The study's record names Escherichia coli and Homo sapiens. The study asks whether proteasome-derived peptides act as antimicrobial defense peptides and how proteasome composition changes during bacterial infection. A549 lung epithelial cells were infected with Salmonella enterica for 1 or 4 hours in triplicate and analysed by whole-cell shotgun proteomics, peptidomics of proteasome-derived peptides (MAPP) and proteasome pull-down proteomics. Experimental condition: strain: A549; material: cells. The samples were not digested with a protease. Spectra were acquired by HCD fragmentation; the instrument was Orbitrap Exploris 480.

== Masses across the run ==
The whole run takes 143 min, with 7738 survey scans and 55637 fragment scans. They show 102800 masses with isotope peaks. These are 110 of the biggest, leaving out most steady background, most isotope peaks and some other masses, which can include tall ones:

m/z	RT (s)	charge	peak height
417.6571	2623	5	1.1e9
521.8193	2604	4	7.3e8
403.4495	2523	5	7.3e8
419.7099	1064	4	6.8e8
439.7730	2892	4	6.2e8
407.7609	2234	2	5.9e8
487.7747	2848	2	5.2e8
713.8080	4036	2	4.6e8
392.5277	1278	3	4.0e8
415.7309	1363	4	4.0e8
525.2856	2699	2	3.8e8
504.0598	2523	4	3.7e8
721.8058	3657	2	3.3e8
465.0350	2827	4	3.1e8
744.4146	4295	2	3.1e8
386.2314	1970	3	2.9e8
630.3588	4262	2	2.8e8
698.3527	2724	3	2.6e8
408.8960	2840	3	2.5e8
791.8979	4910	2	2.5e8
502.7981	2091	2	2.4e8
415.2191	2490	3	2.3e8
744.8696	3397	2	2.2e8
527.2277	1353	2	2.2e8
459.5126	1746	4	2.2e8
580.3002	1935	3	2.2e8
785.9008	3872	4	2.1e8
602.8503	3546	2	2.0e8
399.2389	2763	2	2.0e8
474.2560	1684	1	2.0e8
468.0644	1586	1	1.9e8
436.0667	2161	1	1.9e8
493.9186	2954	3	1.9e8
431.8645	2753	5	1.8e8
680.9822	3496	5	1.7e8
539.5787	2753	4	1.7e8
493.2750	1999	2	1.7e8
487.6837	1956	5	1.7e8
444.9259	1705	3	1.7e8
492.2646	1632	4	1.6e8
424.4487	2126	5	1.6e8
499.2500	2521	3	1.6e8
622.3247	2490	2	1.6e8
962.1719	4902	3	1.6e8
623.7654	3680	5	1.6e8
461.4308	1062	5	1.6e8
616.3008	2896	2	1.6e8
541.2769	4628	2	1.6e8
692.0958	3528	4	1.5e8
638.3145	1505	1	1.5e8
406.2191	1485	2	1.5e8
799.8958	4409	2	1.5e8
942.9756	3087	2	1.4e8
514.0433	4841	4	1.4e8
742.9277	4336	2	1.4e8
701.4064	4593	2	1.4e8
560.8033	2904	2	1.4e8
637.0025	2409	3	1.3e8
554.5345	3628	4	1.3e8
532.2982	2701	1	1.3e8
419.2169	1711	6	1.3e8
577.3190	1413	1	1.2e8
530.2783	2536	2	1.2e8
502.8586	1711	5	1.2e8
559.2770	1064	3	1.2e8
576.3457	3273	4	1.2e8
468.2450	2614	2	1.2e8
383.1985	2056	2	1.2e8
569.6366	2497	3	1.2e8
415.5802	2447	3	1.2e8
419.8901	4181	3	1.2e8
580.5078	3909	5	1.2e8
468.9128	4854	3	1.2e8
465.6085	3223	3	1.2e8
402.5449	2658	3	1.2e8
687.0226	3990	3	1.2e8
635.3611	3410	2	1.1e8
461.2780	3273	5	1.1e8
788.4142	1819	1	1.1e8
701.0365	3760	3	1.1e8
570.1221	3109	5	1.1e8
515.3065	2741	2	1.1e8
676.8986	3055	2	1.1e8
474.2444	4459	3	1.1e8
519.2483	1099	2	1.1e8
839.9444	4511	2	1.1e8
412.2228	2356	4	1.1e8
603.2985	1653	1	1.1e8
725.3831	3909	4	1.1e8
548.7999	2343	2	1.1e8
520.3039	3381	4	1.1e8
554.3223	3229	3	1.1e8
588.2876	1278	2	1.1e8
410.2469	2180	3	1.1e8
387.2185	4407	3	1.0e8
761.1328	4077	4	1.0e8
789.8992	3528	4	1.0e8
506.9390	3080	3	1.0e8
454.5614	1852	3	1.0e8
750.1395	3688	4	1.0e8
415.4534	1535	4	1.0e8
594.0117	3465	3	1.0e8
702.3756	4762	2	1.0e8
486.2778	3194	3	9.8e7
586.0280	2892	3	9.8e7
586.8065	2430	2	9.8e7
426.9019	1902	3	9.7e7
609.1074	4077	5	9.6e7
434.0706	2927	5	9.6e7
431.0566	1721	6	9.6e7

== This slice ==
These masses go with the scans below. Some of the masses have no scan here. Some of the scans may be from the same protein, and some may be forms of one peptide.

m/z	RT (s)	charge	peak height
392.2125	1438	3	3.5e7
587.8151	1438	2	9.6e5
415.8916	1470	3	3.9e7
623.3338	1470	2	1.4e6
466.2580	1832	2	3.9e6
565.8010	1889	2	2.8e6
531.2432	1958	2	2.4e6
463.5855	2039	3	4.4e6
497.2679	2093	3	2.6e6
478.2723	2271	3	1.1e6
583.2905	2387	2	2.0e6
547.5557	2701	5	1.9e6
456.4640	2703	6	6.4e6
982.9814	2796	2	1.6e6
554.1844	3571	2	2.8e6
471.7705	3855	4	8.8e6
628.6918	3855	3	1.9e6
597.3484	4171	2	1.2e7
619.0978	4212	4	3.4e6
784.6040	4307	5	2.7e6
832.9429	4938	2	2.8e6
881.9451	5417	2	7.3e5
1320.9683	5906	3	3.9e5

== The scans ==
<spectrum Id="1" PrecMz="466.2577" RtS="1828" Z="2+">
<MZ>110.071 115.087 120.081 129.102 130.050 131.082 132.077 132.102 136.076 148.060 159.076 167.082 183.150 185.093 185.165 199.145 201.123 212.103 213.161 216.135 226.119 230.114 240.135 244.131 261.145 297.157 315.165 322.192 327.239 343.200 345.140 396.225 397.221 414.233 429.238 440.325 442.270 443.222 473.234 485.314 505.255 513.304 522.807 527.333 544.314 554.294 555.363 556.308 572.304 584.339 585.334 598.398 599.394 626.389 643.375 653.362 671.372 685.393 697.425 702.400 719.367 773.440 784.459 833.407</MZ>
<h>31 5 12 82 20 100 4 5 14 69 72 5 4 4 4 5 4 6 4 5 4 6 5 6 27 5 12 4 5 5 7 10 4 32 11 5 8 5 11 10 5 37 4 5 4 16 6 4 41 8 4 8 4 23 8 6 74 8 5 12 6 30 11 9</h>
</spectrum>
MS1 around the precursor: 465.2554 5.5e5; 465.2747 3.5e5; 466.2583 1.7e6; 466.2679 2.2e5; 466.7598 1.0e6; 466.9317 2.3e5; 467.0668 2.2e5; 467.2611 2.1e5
Identified fragments: 148.060 y1 +E, 261.145 y2 +I, 702.400 y6, 773.440 y7 +A, 159.076 b2 +SA, 230.114 b3 +A, 345.140 b4 +D, 473.234 b5 +K, 572.304 b6 +V, 671.372 b7 +V, 784.459 b8 +I, 130.050 y1-H2O, 414.233 y8-NH3^2+, 212.103 b3-H2O, 554.294 b6-H2O, 653.362 b7-H2O, 131.082 a2, 643.375 a7, 185.165 internal-VI-CO, 199.145 internal-VV, 213.161 internal-VI, 216.135 internal-DK-CO, 244.131 internal-DK, 315.165 internal-ADK, 327.239 internal-KVV, 343.200 internal-DKV, 440.325 internal-KVVI, 442.270 internal-DKVV
Possible peptides:
1) SAADKVVIE, 99%
Source protein: Bifunctional purine biosynthesis protein ATIC (ATIC, P31939)

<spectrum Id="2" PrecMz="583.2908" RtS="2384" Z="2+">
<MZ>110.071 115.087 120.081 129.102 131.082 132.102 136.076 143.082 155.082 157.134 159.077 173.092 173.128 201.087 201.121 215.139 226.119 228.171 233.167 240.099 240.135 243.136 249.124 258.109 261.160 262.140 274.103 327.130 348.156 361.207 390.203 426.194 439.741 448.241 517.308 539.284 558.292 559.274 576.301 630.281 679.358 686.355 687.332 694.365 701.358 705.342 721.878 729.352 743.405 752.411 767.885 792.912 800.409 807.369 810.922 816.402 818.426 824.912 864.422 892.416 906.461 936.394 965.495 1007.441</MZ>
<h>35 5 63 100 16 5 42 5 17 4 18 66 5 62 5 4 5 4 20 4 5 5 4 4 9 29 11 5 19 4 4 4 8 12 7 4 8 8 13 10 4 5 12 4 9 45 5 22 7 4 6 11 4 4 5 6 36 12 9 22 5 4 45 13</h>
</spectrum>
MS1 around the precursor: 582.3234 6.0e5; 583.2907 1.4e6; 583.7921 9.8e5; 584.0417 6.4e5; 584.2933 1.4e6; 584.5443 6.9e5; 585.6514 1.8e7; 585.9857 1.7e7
Identified fragments: 262.140 y2 +KD, 361.207 y3 +V, 448.241 y4 +S, 576.301 y5 +Q, 705.342 y6 +E, 818.426 y7 +L, 965.495 y8 +F, 201.087 b2 +AE, 348.156 b3 +F, 558.292 y5-H2O, 559.274 y5-NH3, 687.332 y6-H2O, 800.409 y7-H2O, 173.092 a2, 215.139 internal-LE-CO, 228.171 internal-VK, 233.167 internal-FL-CO, 240.099 internal-EQ-H2O, 243.136 internal-LE, 258.109 internal-EQ, 261.160 internal-FL, 390.203 internal-EFL, 120.081 imm(F)
Possible peptides:
1) AEFLEQSVKD, 99%
Source protein: DNA ligase 1 (LIG1, P18858)

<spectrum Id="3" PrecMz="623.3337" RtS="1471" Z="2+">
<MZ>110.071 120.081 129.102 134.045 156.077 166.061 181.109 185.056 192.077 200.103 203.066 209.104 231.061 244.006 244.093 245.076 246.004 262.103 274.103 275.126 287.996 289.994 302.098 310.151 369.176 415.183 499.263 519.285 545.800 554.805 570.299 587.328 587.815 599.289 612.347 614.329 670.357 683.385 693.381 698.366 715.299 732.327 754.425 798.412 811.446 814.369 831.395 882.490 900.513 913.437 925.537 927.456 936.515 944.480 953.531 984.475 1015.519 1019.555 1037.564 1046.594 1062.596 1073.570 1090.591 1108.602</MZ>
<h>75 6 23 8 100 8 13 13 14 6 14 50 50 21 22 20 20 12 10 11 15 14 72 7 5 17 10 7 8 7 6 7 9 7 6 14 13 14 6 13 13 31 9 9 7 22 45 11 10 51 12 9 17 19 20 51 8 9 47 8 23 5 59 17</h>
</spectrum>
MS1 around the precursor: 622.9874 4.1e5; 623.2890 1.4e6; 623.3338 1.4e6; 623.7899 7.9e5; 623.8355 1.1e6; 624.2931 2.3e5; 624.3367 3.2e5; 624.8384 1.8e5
Identified fragments: 156.077 y1 +H, 936.515 y7, 1037.564 y8 +T, 519.285 y8^2+, 587.815 y9^2+ +H, 209.104 b2 +AH, 310.151 b3 +T, 693.381 b6 +NLR, 953.531 b8 +LF, 1090.591 b9 +H, 545.800 b9^2+, 275.126 y2-H2O, 1019.555 y8-H2O, 1073.570 b9-NH3, 181.109 a2, 925.537 a8, 1062.596 a9, 614.329 p-H2O^2+, 110.071 imm(H), 120.081 imm(F)
Possible peptides:
1) AHTNLRLFHH, 99%
Source protein: Bifunctional purine biosynthesis protein ATIC (ATIC, P31939)
Probably mixed in: DDALVRQDAQD (2+), giving 134.045 y1, 231.061 b2, 262.103 y2, 302.098 b3, 415.183 b4, 670.357 b6, 732.327 y6, 798.412 b7, 831.395 y7, 913.437 b8, 944.480 y8, 984.475 b9, 1015.519 y9

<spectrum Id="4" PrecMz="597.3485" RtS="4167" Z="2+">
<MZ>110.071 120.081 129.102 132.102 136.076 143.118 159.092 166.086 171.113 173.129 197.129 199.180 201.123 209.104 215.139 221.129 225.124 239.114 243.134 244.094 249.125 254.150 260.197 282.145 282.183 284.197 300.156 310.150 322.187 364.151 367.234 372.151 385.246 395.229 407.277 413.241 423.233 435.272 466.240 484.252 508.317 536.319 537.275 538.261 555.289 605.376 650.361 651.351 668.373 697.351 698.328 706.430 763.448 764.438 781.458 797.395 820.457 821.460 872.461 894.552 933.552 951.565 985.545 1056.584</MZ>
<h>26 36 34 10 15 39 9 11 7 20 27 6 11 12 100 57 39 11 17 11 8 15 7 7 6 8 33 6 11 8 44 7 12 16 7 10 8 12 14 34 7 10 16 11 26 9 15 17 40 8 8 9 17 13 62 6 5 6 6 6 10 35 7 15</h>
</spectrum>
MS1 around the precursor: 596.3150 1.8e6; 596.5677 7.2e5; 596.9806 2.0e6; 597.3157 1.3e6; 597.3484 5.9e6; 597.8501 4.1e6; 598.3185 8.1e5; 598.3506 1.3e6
Identified fragments: 132.102 y1 +L, 484.252 y4 +HTN, 555.289 y5 +A, 668.373 y6 +L, 781.458 y7 +I, 951.565 y9 +GI, 243.134 b2 +EL, 300.156 b3 +G, 413.241 b4 +I, 466.240 y4-H2O, 537.275 y5-H2O, 538.261 y5-NH3, 650.361 y6-H2O, 651.351 y6-NH3, 763.448 y7-H2O, 764.438 y7-NH3, 933.552 y9-H2O, 225.124 b2-H2O, 282.145 b3-H2O, 395.229 b4-H2O, 508.317 b5-H2O, 215.139 a2, 385.246 a4, 143.118 internal-LG-CO, 171.113 internal-LG, 209.104 internal-AH, 239.114 internal-HT, 284.197 internal-LGI, 310.150 internal-AHT, 322.187 internal-LAH, 423.233 internal-LAHT, 435.272 internal-ILAH, 110.071 imm(H)
Possible peptides:
1) ELGIILAHTNL, 99%
Source protein: Bifunctional purine biosynthesis protein ATIC (ATIC, P31939)

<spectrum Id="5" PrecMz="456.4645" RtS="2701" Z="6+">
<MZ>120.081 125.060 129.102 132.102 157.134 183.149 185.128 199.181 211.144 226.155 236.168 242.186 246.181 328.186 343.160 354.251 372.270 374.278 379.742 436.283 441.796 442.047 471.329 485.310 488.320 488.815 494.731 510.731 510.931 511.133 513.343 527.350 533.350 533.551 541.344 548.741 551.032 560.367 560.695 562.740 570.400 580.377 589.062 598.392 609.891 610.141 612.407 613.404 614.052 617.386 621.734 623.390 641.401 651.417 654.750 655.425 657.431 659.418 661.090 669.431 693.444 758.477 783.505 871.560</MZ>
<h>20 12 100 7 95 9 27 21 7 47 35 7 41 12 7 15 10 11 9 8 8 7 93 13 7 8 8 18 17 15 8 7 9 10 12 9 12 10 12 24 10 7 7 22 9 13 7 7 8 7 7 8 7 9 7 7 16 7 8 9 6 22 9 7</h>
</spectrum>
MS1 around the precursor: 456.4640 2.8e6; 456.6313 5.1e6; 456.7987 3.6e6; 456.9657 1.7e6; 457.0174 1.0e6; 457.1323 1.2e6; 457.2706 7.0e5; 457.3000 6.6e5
Identified fragments: 246.181 y2 +KV, 374.278 y3 +K, 471.329 y4 +P, 236.168 y4^2+, 570.400 y5 +V, 657.431 y6 +S, 758.477 y7 +T, 379.742 y7^2+, 871.560 y8 +I, 436.283 y8^2+, 488.320 y13^3+, 651.417 y17^3+, 185.128 b2 +AL, 669.431 b6, 621.734 b16^3+, 157.134 a2, 183.149 internal-PI-CO, 211.144 internal-PI, 226.155 internal-PK, 242.186 internal-IK, 354.251 internal-PKK, 485.310 internal-IKDK, 120.081 imm(F)
Possible peptides:
1) ALIKDKILFKTRPKPIITSVPKKV, 99%
Source protein: Chromosome transmission fidelity protein 8 homolog (CHTF8, P0CG13)

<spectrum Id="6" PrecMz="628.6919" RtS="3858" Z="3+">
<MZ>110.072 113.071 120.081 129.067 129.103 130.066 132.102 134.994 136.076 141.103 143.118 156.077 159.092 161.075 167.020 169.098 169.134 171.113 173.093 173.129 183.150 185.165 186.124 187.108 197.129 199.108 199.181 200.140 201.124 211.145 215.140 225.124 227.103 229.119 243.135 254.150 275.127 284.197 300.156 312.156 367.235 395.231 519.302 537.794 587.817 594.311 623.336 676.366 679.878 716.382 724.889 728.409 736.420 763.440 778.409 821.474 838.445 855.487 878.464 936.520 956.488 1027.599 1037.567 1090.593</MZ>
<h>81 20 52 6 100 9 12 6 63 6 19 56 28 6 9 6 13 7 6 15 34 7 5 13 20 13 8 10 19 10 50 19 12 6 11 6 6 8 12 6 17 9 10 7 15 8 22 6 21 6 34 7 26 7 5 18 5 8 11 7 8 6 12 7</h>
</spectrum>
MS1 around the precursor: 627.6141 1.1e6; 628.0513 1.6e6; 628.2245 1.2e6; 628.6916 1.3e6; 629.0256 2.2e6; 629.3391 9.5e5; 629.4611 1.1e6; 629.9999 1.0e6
Compared with scan 3, the neutral mass is about 638.40 Da heavier. Shared peaks include scan 3's y1, y7, y8 and y9^2+.
Identified fragments: 156.077 y1 +H, 936.520 y7, 1037.567 y8 +T, 587.817 y9^2+ +H, 623.336 y10^2+ +A, 679.878 y11^2+ +L, 736.420 y12^2+ +I, 821.474 y14^2+ +GI, 243.135 b2 +EL, 300.156 b3 +G, 275.127 y2-H2O, 225.124 b2-H2O, 395.231 b4-H2O, 215.140 a2, 284.197 internal-LGI, 110.072 imm(H), 120.081 imm(F)
Possible peptides:
1) ELGIILAHTNLRLFHH, 99%
Source protein: Bifunctional purine biosynthesis protein ATIC (ATIC, P31939)

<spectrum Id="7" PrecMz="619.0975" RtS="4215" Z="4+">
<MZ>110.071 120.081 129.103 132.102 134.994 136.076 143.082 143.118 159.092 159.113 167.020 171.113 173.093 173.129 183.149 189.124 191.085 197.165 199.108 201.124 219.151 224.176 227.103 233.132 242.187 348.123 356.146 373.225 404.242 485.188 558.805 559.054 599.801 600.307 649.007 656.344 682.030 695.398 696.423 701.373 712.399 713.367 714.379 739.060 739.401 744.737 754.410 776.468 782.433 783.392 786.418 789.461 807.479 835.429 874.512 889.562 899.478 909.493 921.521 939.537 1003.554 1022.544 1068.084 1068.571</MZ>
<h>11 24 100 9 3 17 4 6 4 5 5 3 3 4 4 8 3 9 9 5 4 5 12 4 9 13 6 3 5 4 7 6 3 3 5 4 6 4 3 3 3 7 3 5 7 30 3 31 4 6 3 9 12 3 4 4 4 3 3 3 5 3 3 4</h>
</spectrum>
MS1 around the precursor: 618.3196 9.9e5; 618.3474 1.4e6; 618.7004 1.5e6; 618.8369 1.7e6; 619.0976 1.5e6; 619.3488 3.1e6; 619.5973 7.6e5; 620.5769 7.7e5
Identified fragments: 132.102 y1 +L, 189.124 y2 +G, 807.479 y7, 404.242 y7^2+, 921.521 y8 +N, 696.423 y12^2+, 789.461 y14^2+ +GE, 874.512 y16^2+ +GL, 1003.554 y18^2+ +EE, 1068.084 y19^2+ +E, 744.737 y20^3+ +P, 558.805 y20^4+, 782.433 y21^3+ +L, 242.187 b2 +KL, 783.392 b7, 656.344 b12^2+, 171.113 y2-H2O, 224.176 b2-H2O, 356.146 internal-PEE, 373.225 internal-PFK, 485.188 internal-PEEE, 120.081 imm(F), 559.054 y20^4+ isotope
Possible peptides:
1) KLPEEEGLGEKTKLNPFKFVGL, 99%
Source protein: Snurportin-1 (SNUPN, O95149)

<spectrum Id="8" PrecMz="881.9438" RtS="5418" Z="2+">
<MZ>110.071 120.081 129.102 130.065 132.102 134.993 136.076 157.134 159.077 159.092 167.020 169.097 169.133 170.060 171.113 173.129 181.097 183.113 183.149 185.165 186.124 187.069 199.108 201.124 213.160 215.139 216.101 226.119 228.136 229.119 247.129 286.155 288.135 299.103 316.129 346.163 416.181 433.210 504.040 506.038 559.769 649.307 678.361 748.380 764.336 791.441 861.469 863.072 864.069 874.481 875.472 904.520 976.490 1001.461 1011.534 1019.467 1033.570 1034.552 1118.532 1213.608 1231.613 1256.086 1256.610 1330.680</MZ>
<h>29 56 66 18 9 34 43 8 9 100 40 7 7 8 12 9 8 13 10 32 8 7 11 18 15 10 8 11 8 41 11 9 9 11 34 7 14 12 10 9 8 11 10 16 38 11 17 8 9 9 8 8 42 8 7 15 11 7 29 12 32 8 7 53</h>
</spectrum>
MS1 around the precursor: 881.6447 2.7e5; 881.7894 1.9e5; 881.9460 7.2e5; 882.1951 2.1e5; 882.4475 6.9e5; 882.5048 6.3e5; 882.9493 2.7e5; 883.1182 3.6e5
Identified fragments: 247.129 y2 +EV, 433.210 y3 +W, 213.160 b2 +VI, 748.380 b6, 861.469 b7 +L, 976.490 b8 +D, 1231.613 b11 +PSA, 1330.680 b12 +V, 229.119 y2-H2O, 1213.608 b11-H2O, 185.165 a2, 649.307 internal-PDHWL, 764.336 internal-PDHWLD, 110.071 imm(H), 159.092 imm(W)
Possible peptides:
1) VIPDHWLDPSAVWEV, 99%
Source protein: DNA ligase 1 (LIG1, P18858)

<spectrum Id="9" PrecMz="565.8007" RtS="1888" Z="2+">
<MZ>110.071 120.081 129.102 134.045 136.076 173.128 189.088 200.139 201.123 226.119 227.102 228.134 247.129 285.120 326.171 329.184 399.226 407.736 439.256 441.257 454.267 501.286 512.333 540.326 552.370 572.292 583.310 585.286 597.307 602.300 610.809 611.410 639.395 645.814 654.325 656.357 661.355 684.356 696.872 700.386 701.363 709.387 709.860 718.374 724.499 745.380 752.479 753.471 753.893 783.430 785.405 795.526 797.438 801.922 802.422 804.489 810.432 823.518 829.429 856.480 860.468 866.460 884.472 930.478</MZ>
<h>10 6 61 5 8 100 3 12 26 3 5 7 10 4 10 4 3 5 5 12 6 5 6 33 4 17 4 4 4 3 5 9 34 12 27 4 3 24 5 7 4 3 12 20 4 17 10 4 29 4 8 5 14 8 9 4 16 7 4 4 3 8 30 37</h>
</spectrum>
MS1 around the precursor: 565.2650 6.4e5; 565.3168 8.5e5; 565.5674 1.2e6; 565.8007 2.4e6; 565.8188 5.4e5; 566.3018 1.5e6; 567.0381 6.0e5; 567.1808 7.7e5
Identified fragments: 134.045 y1 +D, 247.129 y2 +I, 572.292 y5 +PEV, 700.386 y6 +K, 829.429 y7 +E, 930.478 y8 +T, 201.123 b2 +TV, 656.357 b6, 785.405 b7 +E, 884.472 b8 +V, 866.460 b8-H2O, 173.128 a2, 856.480 a8, 326.171 internal-PEV, 439.256 internal-PEVI, 454.267 internal-KPEV
Possible peptides:
1) TVTEKPEVID, 99%
Source protein: Immunoglobulin G-binding protein G (spg, P06654, Streptococcus sp.), a common contaminant
Probably mixed in: QRGVVVLAKSYNEQRIRQN (4+), giving 441.257 b4, 540.326 b5, 639.395 b6, 752.479 b7, 823.518 b8

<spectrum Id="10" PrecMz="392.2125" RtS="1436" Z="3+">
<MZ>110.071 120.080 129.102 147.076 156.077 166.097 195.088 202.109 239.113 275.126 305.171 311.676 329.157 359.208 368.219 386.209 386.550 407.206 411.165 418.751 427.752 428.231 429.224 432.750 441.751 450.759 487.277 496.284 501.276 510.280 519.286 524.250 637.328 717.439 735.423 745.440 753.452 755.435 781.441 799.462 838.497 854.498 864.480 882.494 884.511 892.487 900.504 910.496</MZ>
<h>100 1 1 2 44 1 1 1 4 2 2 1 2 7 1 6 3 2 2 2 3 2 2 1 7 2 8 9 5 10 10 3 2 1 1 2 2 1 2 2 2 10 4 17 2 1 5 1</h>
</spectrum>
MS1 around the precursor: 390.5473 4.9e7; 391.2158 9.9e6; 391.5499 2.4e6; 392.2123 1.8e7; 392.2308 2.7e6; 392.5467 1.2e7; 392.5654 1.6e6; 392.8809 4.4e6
Against scan 3, this peptide measures about 71.04 Da lighter. Recurring here: scan 3's y1 and y8^2+. Moved by the same mass, divided by the ion's charge: that scan's b3 to 239.113 (b2 here), b8 to 882.494 (b7 here), b9^2+ to 510.280 (b8^2+ here).
Identified fragments: 156.077 y1 +H, 519.286 y8^2+, 239.113 b2 +HT, 311.676 b5^2+ +NLR, 735.423 b6 +L, 368.219 b6^2+, 882.494 b7 +F, 441.751 b7^2+, 510.280 b8^2+ +H, 275.126 y2-H2O, 359.208 b6-H2O^2+, 864.480 b7-H2O, 432.750 b7-H2O^2+, 501.276 b8-H2O^2+, 854.498 a7, 386.209 p-H2O^3+, 110.071 imm(H), 120.080 imm(F)
Possible peptides:
1) HTNLRLFHH, 99%
Source protein: Bifunctional purine biosynthesis protein ATIC (ATIC, P31939)

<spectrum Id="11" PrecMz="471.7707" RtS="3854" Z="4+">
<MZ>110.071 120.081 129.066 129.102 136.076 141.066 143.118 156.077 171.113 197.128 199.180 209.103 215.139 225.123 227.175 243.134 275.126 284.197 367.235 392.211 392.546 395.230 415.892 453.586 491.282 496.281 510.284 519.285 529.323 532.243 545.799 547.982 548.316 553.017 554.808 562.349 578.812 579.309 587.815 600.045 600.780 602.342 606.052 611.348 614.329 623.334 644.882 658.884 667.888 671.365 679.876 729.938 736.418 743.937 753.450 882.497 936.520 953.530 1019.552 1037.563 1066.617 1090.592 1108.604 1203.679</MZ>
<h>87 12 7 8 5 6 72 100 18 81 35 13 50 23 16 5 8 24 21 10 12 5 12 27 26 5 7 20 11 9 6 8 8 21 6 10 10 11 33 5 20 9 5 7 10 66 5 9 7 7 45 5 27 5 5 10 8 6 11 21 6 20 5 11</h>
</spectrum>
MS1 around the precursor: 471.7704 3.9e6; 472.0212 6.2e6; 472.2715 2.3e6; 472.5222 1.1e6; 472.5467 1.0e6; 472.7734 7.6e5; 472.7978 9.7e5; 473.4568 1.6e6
The same neutral mass as scan 6, at another charge and at about the same time. Shared peaks include that scan's b2, y1, y7, y8, y9^2+, y10^2+, y11^2+ and y12^2+.
Identified fragments: 156.077 y1 +H, 936.520 y7, 1037.563 y8 +T, 519.285 y8^2+, 587.815 y9^2+ +H, 392.211 y9^3+, 623.334 y10^2+ +A, 415.892 y10^3+, 679.876 y11^2+ +L, 453.586 y11^3+, 736.418 y12^2+ +I, 491.282 y12^3+, 547.982 y14^3+ +GI, 243.134 b2 +EL, 275.126 y2-H2O, 1019.552 y8-H2O, 510.284 y8-H2O^2+, 578.812 y9-H2O^2+, 614.329 y10-H2O^2+, 671.365 y11-NH3^2+, 225.123 b2-H2O, 395.230 b4-H2O, 215.139 a2, 143.118 internal-LG-CO, 171.113 internal-LG, 199.180 internal-II-CO, 209.103 internal-AH, 227.175 internal-II, 284.197 internal-LGI, 110.071 imm(H), 120.081 imm(F), 392.546 y9^3+ isotope, 548.316 y14^3+ isotope, 579.309 y9-H2O^2+ isotope
Possible peptides:
1) ELGIILAHTNLRLFHH, 99%
Source protein: Bifunctional purine biosynthesis protein ATIC (ATIC, P31939)

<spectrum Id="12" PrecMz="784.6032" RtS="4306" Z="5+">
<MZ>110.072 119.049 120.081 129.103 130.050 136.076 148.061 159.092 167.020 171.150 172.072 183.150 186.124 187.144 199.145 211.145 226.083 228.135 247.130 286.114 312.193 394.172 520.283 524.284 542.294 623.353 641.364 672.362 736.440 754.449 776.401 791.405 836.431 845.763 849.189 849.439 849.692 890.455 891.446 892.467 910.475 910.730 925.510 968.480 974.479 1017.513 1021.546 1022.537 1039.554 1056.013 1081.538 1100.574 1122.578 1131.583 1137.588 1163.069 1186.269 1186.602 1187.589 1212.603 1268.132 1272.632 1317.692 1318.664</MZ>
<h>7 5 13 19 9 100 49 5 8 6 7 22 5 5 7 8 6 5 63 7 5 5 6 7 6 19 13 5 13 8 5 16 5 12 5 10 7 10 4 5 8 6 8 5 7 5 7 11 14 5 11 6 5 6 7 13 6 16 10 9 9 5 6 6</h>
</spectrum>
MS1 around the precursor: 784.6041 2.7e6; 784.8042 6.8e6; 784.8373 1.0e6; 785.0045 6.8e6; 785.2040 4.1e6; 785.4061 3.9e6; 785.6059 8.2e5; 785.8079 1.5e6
Identified fragments: none made
Possible peptides: no reliable match

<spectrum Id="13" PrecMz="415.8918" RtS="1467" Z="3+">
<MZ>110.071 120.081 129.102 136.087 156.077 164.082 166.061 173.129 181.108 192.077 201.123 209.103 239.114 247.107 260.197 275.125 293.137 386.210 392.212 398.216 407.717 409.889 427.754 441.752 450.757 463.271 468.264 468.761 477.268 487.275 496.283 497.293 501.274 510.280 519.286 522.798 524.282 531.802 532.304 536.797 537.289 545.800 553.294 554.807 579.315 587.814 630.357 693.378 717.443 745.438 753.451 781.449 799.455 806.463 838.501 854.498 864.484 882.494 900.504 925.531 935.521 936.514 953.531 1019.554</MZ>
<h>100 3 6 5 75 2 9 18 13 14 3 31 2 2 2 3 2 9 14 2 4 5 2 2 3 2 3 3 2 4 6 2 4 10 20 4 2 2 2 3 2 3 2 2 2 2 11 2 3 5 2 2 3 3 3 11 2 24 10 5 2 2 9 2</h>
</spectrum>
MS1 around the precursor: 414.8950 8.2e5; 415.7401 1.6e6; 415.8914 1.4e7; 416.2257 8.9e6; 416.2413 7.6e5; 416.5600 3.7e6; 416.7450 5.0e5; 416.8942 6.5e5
The same neutral mass as scan 3, at another charge and at about the same time. Recurring here: that scan's b2, b6, b8, b9^2+, y1, y7, y8^2+ and y9^2+.
Identified fragments: 156.077 y1 +H, 293.137 y2 +H, 936.514 y7, 468.761 y7^2+, 519.286 y8^2+ +T, 587.814 y9^2+ +H, 392.212 y9^3+, 209.103 b2 +AH, 693.378 b6, 806.463 b7 +L, 953.531 b8 +F, 477.268 b8^2+, 545.800 b9^2+ +H, 275.125 y2-H2O, 1019.554 y8-H2O, 510.280 y8-H2O^2+, 935.521 b8-H2O, 468.264 b8-H2O^2+, 536.797 b9-H2O^2+, 537.289 b9-NH3^2+, 181.108 a2, 925.531 a8, 409.889 p-H2O^3+, 239.114 internal-HT, 398.216 internal-LFH, 110.071 imm(H), 120.081 imm(F)
Possible peptides:
1) AHTNLRLFHH, 99%
Source protein: Bifunctional purine biosynthesis protein ATIC (ATIC, P31939)

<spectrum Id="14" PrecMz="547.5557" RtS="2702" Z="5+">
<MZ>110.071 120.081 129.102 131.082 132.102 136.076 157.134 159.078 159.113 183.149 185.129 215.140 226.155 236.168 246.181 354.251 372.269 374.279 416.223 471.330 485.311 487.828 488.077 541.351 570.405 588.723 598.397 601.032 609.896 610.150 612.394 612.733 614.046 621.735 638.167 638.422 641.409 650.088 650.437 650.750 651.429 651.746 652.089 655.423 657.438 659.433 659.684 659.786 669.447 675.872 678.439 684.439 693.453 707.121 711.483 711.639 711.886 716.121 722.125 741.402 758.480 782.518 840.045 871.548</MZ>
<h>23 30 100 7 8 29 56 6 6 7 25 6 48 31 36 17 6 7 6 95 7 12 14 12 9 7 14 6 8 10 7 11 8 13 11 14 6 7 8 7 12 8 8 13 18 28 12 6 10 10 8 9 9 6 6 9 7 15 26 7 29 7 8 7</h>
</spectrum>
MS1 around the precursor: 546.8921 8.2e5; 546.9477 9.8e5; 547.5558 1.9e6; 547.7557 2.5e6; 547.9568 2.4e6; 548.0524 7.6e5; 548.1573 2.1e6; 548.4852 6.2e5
Same neutral mass as scan 5, at another charge and at about the same time. The peaks in common include that scan's y3, y4, y4^2+, y5, y6, y7, y8 and y17^3+.
Identified fragments: 246.181 y2 +KV, 374.279 y3 +K, 471.330 y4 +P, 236.168 y4^2+, 570.405 y5 +V, 657.438 y6 +S, 758.480 y7 +T, 871.548 y8 +I, 541.351 y10^2+ +PI, 651.429 y17^3+, 185.129 b2 +AL, 782.518 b7, 621.735 b16^3+, 659.433 b17^3+ +I, 722.125 b19^3+ +TS, 157.134 a2, 215.140 internal-IT, 226.155 internal-PK, 354.251 internal-PKK, 485.311 internal-IKDK, 120.081 imm(F)
Possible peptides:
1) ALIKDKILFKTRPKPIITSVPKKV, 90%
Source protein: Chromosome transmission fidelity protein 8 homolog (CHTF8, P0CG13)

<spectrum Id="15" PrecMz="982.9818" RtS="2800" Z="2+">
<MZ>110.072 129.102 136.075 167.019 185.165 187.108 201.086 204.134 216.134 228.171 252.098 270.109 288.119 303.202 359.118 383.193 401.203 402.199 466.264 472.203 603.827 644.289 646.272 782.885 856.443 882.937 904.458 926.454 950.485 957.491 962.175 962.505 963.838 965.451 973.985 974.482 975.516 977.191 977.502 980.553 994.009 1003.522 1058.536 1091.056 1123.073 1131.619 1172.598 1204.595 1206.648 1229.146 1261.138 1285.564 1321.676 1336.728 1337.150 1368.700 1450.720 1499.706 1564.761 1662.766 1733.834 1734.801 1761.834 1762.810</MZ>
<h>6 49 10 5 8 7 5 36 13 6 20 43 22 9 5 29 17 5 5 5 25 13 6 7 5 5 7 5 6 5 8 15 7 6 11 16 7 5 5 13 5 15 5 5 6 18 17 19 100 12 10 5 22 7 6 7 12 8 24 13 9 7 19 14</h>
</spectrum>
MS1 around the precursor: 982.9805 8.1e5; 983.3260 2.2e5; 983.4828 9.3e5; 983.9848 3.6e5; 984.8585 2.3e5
Identified fragments: 204.134 y2 +KG, 303.202 y3 +V, 466.264 y4 +Y, 980.553 y9, 1206.648 y11 +PE, 603.827 y11^2+, 1321.676 y12 +D, 1450.720 y13 +E, 1564.761 y14 +N, 782.885 y14^2+, 882.937 y16^2+ +SL, 926.454 y17^2+ +S, 201.086 b2 +[Acetyl]-AS, 288.119 b3 +S, 401.203 b4 +L, 644.289 b6 +NE, 1285.564 b12, 1499.706 b14 +IT, 1662.766 b15 +Y, 1761.834 b16 +V, 187.108 y2-NH3, 270.109 b3-H2O, 383.193 b4-H2O, 1733.834 a16, 973.985 p-H2O^2+, 228.171 internal-VK, 359.118 internal-NED, 402.199 internal-SSLN, 472.203 internal-LNED, 136.075 imm(Y), 974.482 p-H2O^2+ isotope
Possible peptides:
1) [Acetyl]-ASSLNEDPEGSRITYVKG, 99%
Source protein: ADP-ribose glycohydrolase OARD1 (OARD1, Q9Y530)

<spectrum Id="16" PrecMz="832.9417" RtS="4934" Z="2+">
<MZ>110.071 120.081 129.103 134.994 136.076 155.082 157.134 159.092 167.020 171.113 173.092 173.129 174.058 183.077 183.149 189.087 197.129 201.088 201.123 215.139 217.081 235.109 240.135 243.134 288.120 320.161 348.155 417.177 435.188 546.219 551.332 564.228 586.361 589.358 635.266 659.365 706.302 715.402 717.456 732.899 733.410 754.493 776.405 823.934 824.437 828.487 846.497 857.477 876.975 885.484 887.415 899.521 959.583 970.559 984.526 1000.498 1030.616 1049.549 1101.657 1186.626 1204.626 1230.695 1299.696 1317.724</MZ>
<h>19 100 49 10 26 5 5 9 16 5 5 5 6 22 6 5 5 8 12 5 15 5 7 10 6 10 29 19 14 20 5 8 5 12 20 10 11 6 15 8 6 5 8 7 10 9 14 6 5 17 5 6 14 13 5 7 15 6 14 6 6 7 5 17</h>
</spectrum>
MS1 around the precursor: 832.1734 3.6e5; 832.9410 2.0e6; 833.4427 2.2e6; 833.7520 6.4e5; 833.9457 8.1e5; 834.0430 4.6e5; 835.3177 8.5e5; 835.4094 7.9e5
Identified fragments: 589.358 y5, 717.456 y6 +K, 846.497 y7 +E, 959.583 y8 +L, 1030.616 y9 +A, 1101.657 y10 +A, 551.332 y10^2+, 1230.695 y11 +E, 732.899 y13^2+ +FS, 201.088 b2 +[Acetyl]-SA, 348.155 b3 +F, 435.188 b4 +S, 564.228 b5 +E, 635.266 b6 +A, 706.302 b7 +A, 1204.626 b11, 1317.724 b12 +L, 659.365 b12^2+, 243.134 y2-H2O, 828.487 y7-H2O, 183.077 b2-H2O, 417.177 b4-H2O, 546.219 b5-H2O, 1186.626 b11-H2O, 1299.696 b12-H2O, 173.092 a2, 320.161 a3, 823.934 p-H2O^2+, 824.437 p-NH3^2+, 173.129 internal-LS-CO, 189.087 internal-SE-CO, 201.123 internal-LS, 217.081 internal-SE, 235.109 internal-FS, 288.120 internal-SEA, 120.081 imm(F)
Possible peptides:
1) [Acetyl]-SAFSEAALEKKLSEL, 99%
Source protein: Regulation of nuclear pre-mRNA domain-containing protein 1A (RPRD1A, Q96P16)

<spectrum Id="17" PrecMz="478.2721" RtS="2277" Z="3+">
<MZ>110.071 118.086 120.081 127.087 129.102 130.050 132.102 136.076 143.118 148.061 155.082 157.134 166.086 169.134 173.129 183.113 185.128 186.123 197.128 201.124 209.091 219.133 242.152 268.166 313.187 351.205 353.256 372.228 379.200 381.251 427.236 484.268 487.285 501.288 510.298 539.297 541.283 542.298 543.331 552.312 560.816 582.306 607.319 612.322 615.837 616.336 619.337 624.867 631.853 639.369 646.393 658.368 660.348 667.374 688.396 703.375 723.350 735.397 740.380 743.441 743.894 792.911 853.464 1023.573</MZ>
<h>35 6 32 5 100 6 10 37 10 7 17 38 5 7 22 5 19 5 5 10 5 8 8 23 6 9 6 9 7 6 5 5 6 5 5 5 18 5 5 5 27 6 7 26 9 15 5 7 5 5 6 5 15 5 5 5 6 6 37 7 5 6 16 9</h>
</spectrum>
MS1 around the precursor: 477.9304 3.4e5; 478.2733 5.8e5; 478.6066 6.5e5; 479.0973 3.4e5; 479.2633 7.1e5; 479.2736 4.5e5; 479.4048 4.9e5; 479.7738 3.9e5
Identified fragments: 484.268 y4, 541.283 y5 +G, 612.322 y6 +A, 740.380 y7 +Q, 853.464 y8 +I, 427.236 y8^2+, 1023.573 y10 +GL, 560.816 y11^2+ +P, 185.128 b2 +AL, 313.187 b3 +Q, 723.350 y7-NH3, 615.837 y12-H2O^2+, 616.336 y12-NH3^2+, 157.134 a2, 268.166 internal-PGL, 381.251 internal-PGLI, 110.071 imm(H)
Possible peptides:
1) ALQPGLIQAGARHT, 99%
Source protein: 28S rRNA (uridine-N(3))-methyltransferase (SPOUT1, Q5T280)

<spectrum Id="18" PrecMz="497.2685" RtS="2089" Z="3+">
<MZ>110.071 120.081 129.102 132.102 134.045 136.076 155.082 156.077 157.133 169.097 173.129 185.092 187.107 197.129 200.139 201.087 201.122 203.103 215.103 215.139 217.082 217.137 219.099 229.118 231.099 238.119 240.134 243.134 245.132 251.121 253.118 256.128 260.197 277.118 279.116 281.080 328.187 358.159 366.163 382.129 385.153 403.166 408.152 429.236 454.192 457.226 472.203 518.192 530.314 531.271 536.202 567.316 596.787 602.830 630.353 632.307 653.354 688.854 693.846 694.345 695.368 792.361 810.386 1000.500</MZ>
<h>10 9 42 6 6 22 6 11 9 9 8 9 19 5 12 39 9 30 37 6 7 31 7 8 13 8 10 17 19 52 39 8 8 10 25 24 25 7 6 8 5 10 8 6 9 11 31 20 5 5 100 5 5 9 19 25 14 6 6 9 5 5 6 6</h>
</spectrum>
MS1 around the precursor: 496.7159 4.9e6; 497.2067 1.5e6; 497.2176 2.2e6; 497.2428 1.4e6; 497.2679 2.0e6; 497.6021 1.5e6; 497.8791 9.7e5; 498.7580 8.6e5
Identified fragments: 132.102 y1 +L, 260.197 y2 +K, 530.314 y8^2+, 630.353 y10^2+ +AE, 231.099 b2 +TE, 203.103 a2
Possible peptides:
1) TEAEKKEWVEKL, 90%
Source protein: Bifunctional purine biosynthesis protein ATIC (ATIC, P31939)

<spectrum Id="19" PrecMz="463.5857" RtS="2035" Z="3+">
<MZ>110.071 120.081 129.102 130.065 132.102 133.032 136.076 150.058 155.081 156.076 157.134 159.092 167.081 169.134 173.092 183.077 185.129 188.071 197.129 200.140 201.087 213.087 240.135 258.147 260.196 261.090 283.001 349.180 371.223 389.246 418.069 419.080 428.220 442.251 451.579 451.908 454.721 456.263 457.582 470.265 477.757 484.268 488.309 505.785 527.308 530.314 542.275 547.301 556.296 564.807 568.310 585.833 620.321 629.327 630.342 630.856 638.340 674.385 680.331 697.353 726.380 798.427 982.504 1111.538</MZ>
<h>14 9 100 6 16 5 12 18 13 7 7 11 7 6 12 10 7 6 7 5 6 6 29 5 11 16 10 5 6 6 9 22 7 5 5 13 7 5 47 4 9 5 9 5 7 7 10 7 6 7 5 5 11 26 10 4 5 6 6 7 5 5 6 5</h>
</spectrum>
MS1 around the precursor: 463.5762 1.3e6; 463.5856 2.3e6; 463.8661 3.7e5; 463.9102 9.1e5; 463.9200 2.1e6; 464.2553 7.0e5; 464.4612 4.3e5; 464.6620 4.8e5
Against scan 18, this peptide measures about 101.05 Da lighter. The peaks in common include scan 18's y1, y2 and y8^2+.
Identified fragments: 132.102 y1 +L, 260.196 y2 +K, 488.309 y4 +VE, 674.385 y5 +W, 530.314 y8^2+ +KKE, 201.087 b2 +EA, 629.327 b10^2+, 585.833 y9-H2O^2+, 183.077 b2-H2O, 568.310 b5-H2O, 697.353 b6-H2O, 349.180 b6-H2O^2+, 982.504 b8-H2O, 1111.538 b9-H2O, 620.321 b10-H2O^2+, 173.092 a2, 457.582 p-H2O^3+, 159.092 imm(W)
Possible peptides:
1) EAEKKEWVEKL, 99%
Source protein: Bifunctional purine biosynthesis protein ATIC (ATIC, P31939)

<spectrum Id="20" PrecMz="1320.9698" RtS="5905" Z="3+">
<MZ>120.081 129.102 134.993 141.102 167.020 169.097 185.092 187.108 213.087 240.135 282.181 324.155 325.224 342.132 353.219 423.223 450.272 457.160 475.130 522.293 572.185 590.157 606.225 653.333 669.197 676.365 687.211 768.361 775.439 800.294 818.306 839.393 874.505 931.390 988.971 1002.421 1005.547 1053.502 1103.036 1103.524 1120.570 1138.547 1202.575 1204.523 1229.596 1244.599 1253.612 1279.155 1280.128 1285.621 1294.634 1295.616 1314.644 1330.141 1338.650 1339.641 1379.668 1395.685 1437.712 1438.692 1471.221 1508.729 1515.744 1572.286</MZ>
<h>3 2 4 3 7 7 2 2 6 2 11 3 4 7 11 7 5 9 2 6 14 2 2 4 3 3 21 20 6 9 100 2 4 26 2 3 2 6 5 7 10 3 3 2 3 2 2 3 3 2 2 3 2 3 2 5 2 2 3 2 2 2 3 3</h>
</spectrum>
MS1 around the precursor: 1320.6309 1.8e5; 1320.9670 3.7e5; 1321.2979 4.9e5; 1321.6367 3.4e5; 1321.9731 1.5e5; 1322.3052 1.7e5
Identified fragments: none made
Possible peptides: unidentified

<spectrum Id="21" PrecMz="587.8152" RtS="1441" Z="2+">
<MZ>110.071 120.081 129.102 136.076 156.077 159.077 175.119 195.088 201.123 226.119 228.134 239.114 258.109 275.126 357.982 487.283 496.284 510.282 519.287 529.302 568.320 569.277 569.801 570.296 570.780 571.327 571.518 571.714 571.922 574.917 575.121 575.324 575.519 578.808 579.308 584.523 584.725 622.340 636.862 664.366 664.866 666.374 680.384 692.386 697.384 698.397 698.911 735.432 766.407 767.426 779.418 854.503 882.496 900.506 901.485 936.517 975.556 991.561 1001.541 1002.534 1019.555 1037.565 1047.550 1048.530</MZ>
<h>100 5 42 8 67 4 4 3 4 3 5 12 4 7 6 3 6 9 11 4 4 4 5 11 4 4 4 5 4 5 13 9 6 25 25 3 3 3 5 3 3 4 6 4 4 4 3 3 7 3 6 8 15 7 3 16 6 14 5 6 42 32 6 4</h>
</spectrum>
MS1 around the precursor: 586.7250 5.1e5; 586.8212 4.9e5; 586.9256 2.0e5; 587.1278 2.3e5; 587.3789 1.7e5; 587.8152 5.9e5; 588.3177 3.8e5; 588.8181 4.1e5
The same neutral mass as scan 10, at another charge and at about the same time. Recurring here: scan 10's b2, b6, b7, b8^2+, y1 and y8^2+.
Identified fragments: 156.077 y1 +H, 936.517 y7, 1037.565 y8 +T, 519.287 y8^2+, 239.114 b2 +HT, 622.340 b5 +NLR, 735.432 b6 +L, 882.496 b7 +F, 1019.555 b8 +H, 510.282 b8^2+, 275.126 y2-H2O, 1001.541 b8-H2O, 1002.534 b8-NH3, 854.503 a7, 991.561 a8, 578.808 p-H2O^2+, 579.308 p-NH3^2+, 228.134 internal-NL, 110.071 imm(H), 120.081 imm(F)
Possible peptides:
1) HTNLRLFHH, 99%
Source protein: Bifunctional purine biosynthesis protein ATIC (ATIC, P31939)

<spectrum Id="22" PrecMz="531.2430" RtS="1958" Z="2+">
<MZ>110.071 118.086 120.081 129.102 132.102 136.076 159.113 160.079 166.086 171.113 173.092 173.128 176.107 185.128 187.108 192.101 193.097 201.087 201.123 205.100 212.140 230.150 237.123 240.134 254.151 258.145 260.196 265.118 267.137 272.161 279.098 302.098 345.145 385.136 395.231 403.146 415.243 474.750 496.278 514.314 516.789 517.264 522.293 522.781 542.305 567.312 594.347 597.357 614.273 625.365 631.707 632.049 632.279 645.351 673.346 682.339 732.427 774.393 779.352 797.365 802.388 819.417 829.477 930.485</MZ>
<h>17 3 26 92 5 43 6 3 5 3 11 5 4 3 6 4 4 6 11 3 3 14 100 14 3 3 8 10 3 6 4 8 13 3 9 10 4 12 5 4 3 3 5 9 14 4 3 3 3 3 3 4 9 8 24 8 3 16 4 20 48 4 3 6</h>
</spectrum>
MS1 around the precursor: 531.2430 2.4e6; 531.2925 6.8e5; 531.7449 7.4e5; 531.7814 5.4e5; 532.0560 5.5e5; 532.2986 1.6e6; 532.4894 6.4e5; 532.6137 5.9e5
Identified fragments: 166.086 y1 +F, 267.137 y2 +T, 395.231 y3 +K, 496.278 y4 +T, 567.312 y5 +A, 682.339 y6 +D, 797.365 y7 +D, 265.118 b2 +TY, 779.352 y7-H2O, 237.123 a2, 302.098 internal-DDA, 403.146 internal-DDAT, 120.081 imm(F), 136.076 imm(Y)
Possible peptides:
1) TYDDATKTF, 99%
Source protein: Immunoglobulin G-binding protein G (spg, P06654, Streptococcus sp.), a common contaminant

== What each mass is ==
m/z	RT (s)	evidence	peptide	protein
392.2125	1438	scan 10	HTNLRLFHH	ATIC
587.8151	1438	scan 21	HTNLRLFHH	ATIC
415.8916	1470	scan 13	AHTNLRLFHH	ATIC
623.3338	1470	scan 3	AHTNLRLFHH	ATIC
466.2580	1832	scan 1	SAADKVVIE	ATIC
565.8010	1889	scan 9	TVTEKPEVID	spg of Streptococcus sp., a contaminant
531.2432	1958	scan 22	TYDDATKTF	spg of Streptococcus sp., a contaminant
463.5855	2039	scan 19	EAEKKEWVEKL	ATIC
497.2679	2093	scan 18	TEAEKKEWVEKL	ATIC
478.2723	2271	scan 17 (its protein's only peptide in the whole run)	ALQPGLIQAGARHT	SPOUT1 (rests on one peptide)
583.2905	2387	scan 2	AEFLEQSVKD	LIG1
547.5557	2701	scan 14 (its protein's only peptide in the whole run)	ALIKDKILFKTRPKPIITSVPKKV	CHTF8 (rests on one peptide)
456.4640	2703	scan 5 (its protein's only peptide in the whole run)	ALIKDKILFKTRPKPIITSVPKKV	CHTF8 (rests on one peptide)
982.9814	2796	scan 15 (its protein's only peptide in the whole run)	[Acetyl]-ASSLNEDPEGSRITYVKG	OARD1 (rests on one peptide)
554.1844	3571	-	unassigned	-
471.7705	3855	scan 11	ELGIILAHTNLRLFHH	ATIC
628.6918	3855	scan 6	ELGIILAHTNLRLFHH	ATIC
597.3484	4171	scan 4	ELGIILAHTNL	ATIC
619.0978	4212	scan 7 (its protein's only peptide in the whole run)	KLPEEEGLGEKTKLNPFKFVGL	SNUPN (rests on one peptide)
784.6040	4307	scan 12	unassigned	-
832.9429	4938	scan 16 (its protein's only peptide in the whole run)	[Acetyl]-SAFSEAALEKKLSEL	RPRD1A (rests on one peptide)
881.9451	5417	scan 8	VIPDHWLDPSAVWEV	LIG1
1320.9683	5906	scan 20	unassigned	-

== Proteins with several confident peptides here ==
- Scans 1, 3, 4, 6, 10, 11, 13, 18, 19 and 21: 7 peptides of Bifunctional purine biosynthesis protein ATIC (ATIC, P31939). These scans cover residues 520-531, 565-573 and 577-592 of its 592 residues.
- Scans 2 and 8: 2 peptides of DNA ligase 1 (LIG1, P18858). These scans cover residues 708-717 and 830-844 of its 919 residues.
- Scans 9 and 22: 2 peptides of Immunoglobulin G-binding protein G (spg, P06654, Streptococcus sp.), a common contaminant. These scans cover residues 270-288 of its 448 residues.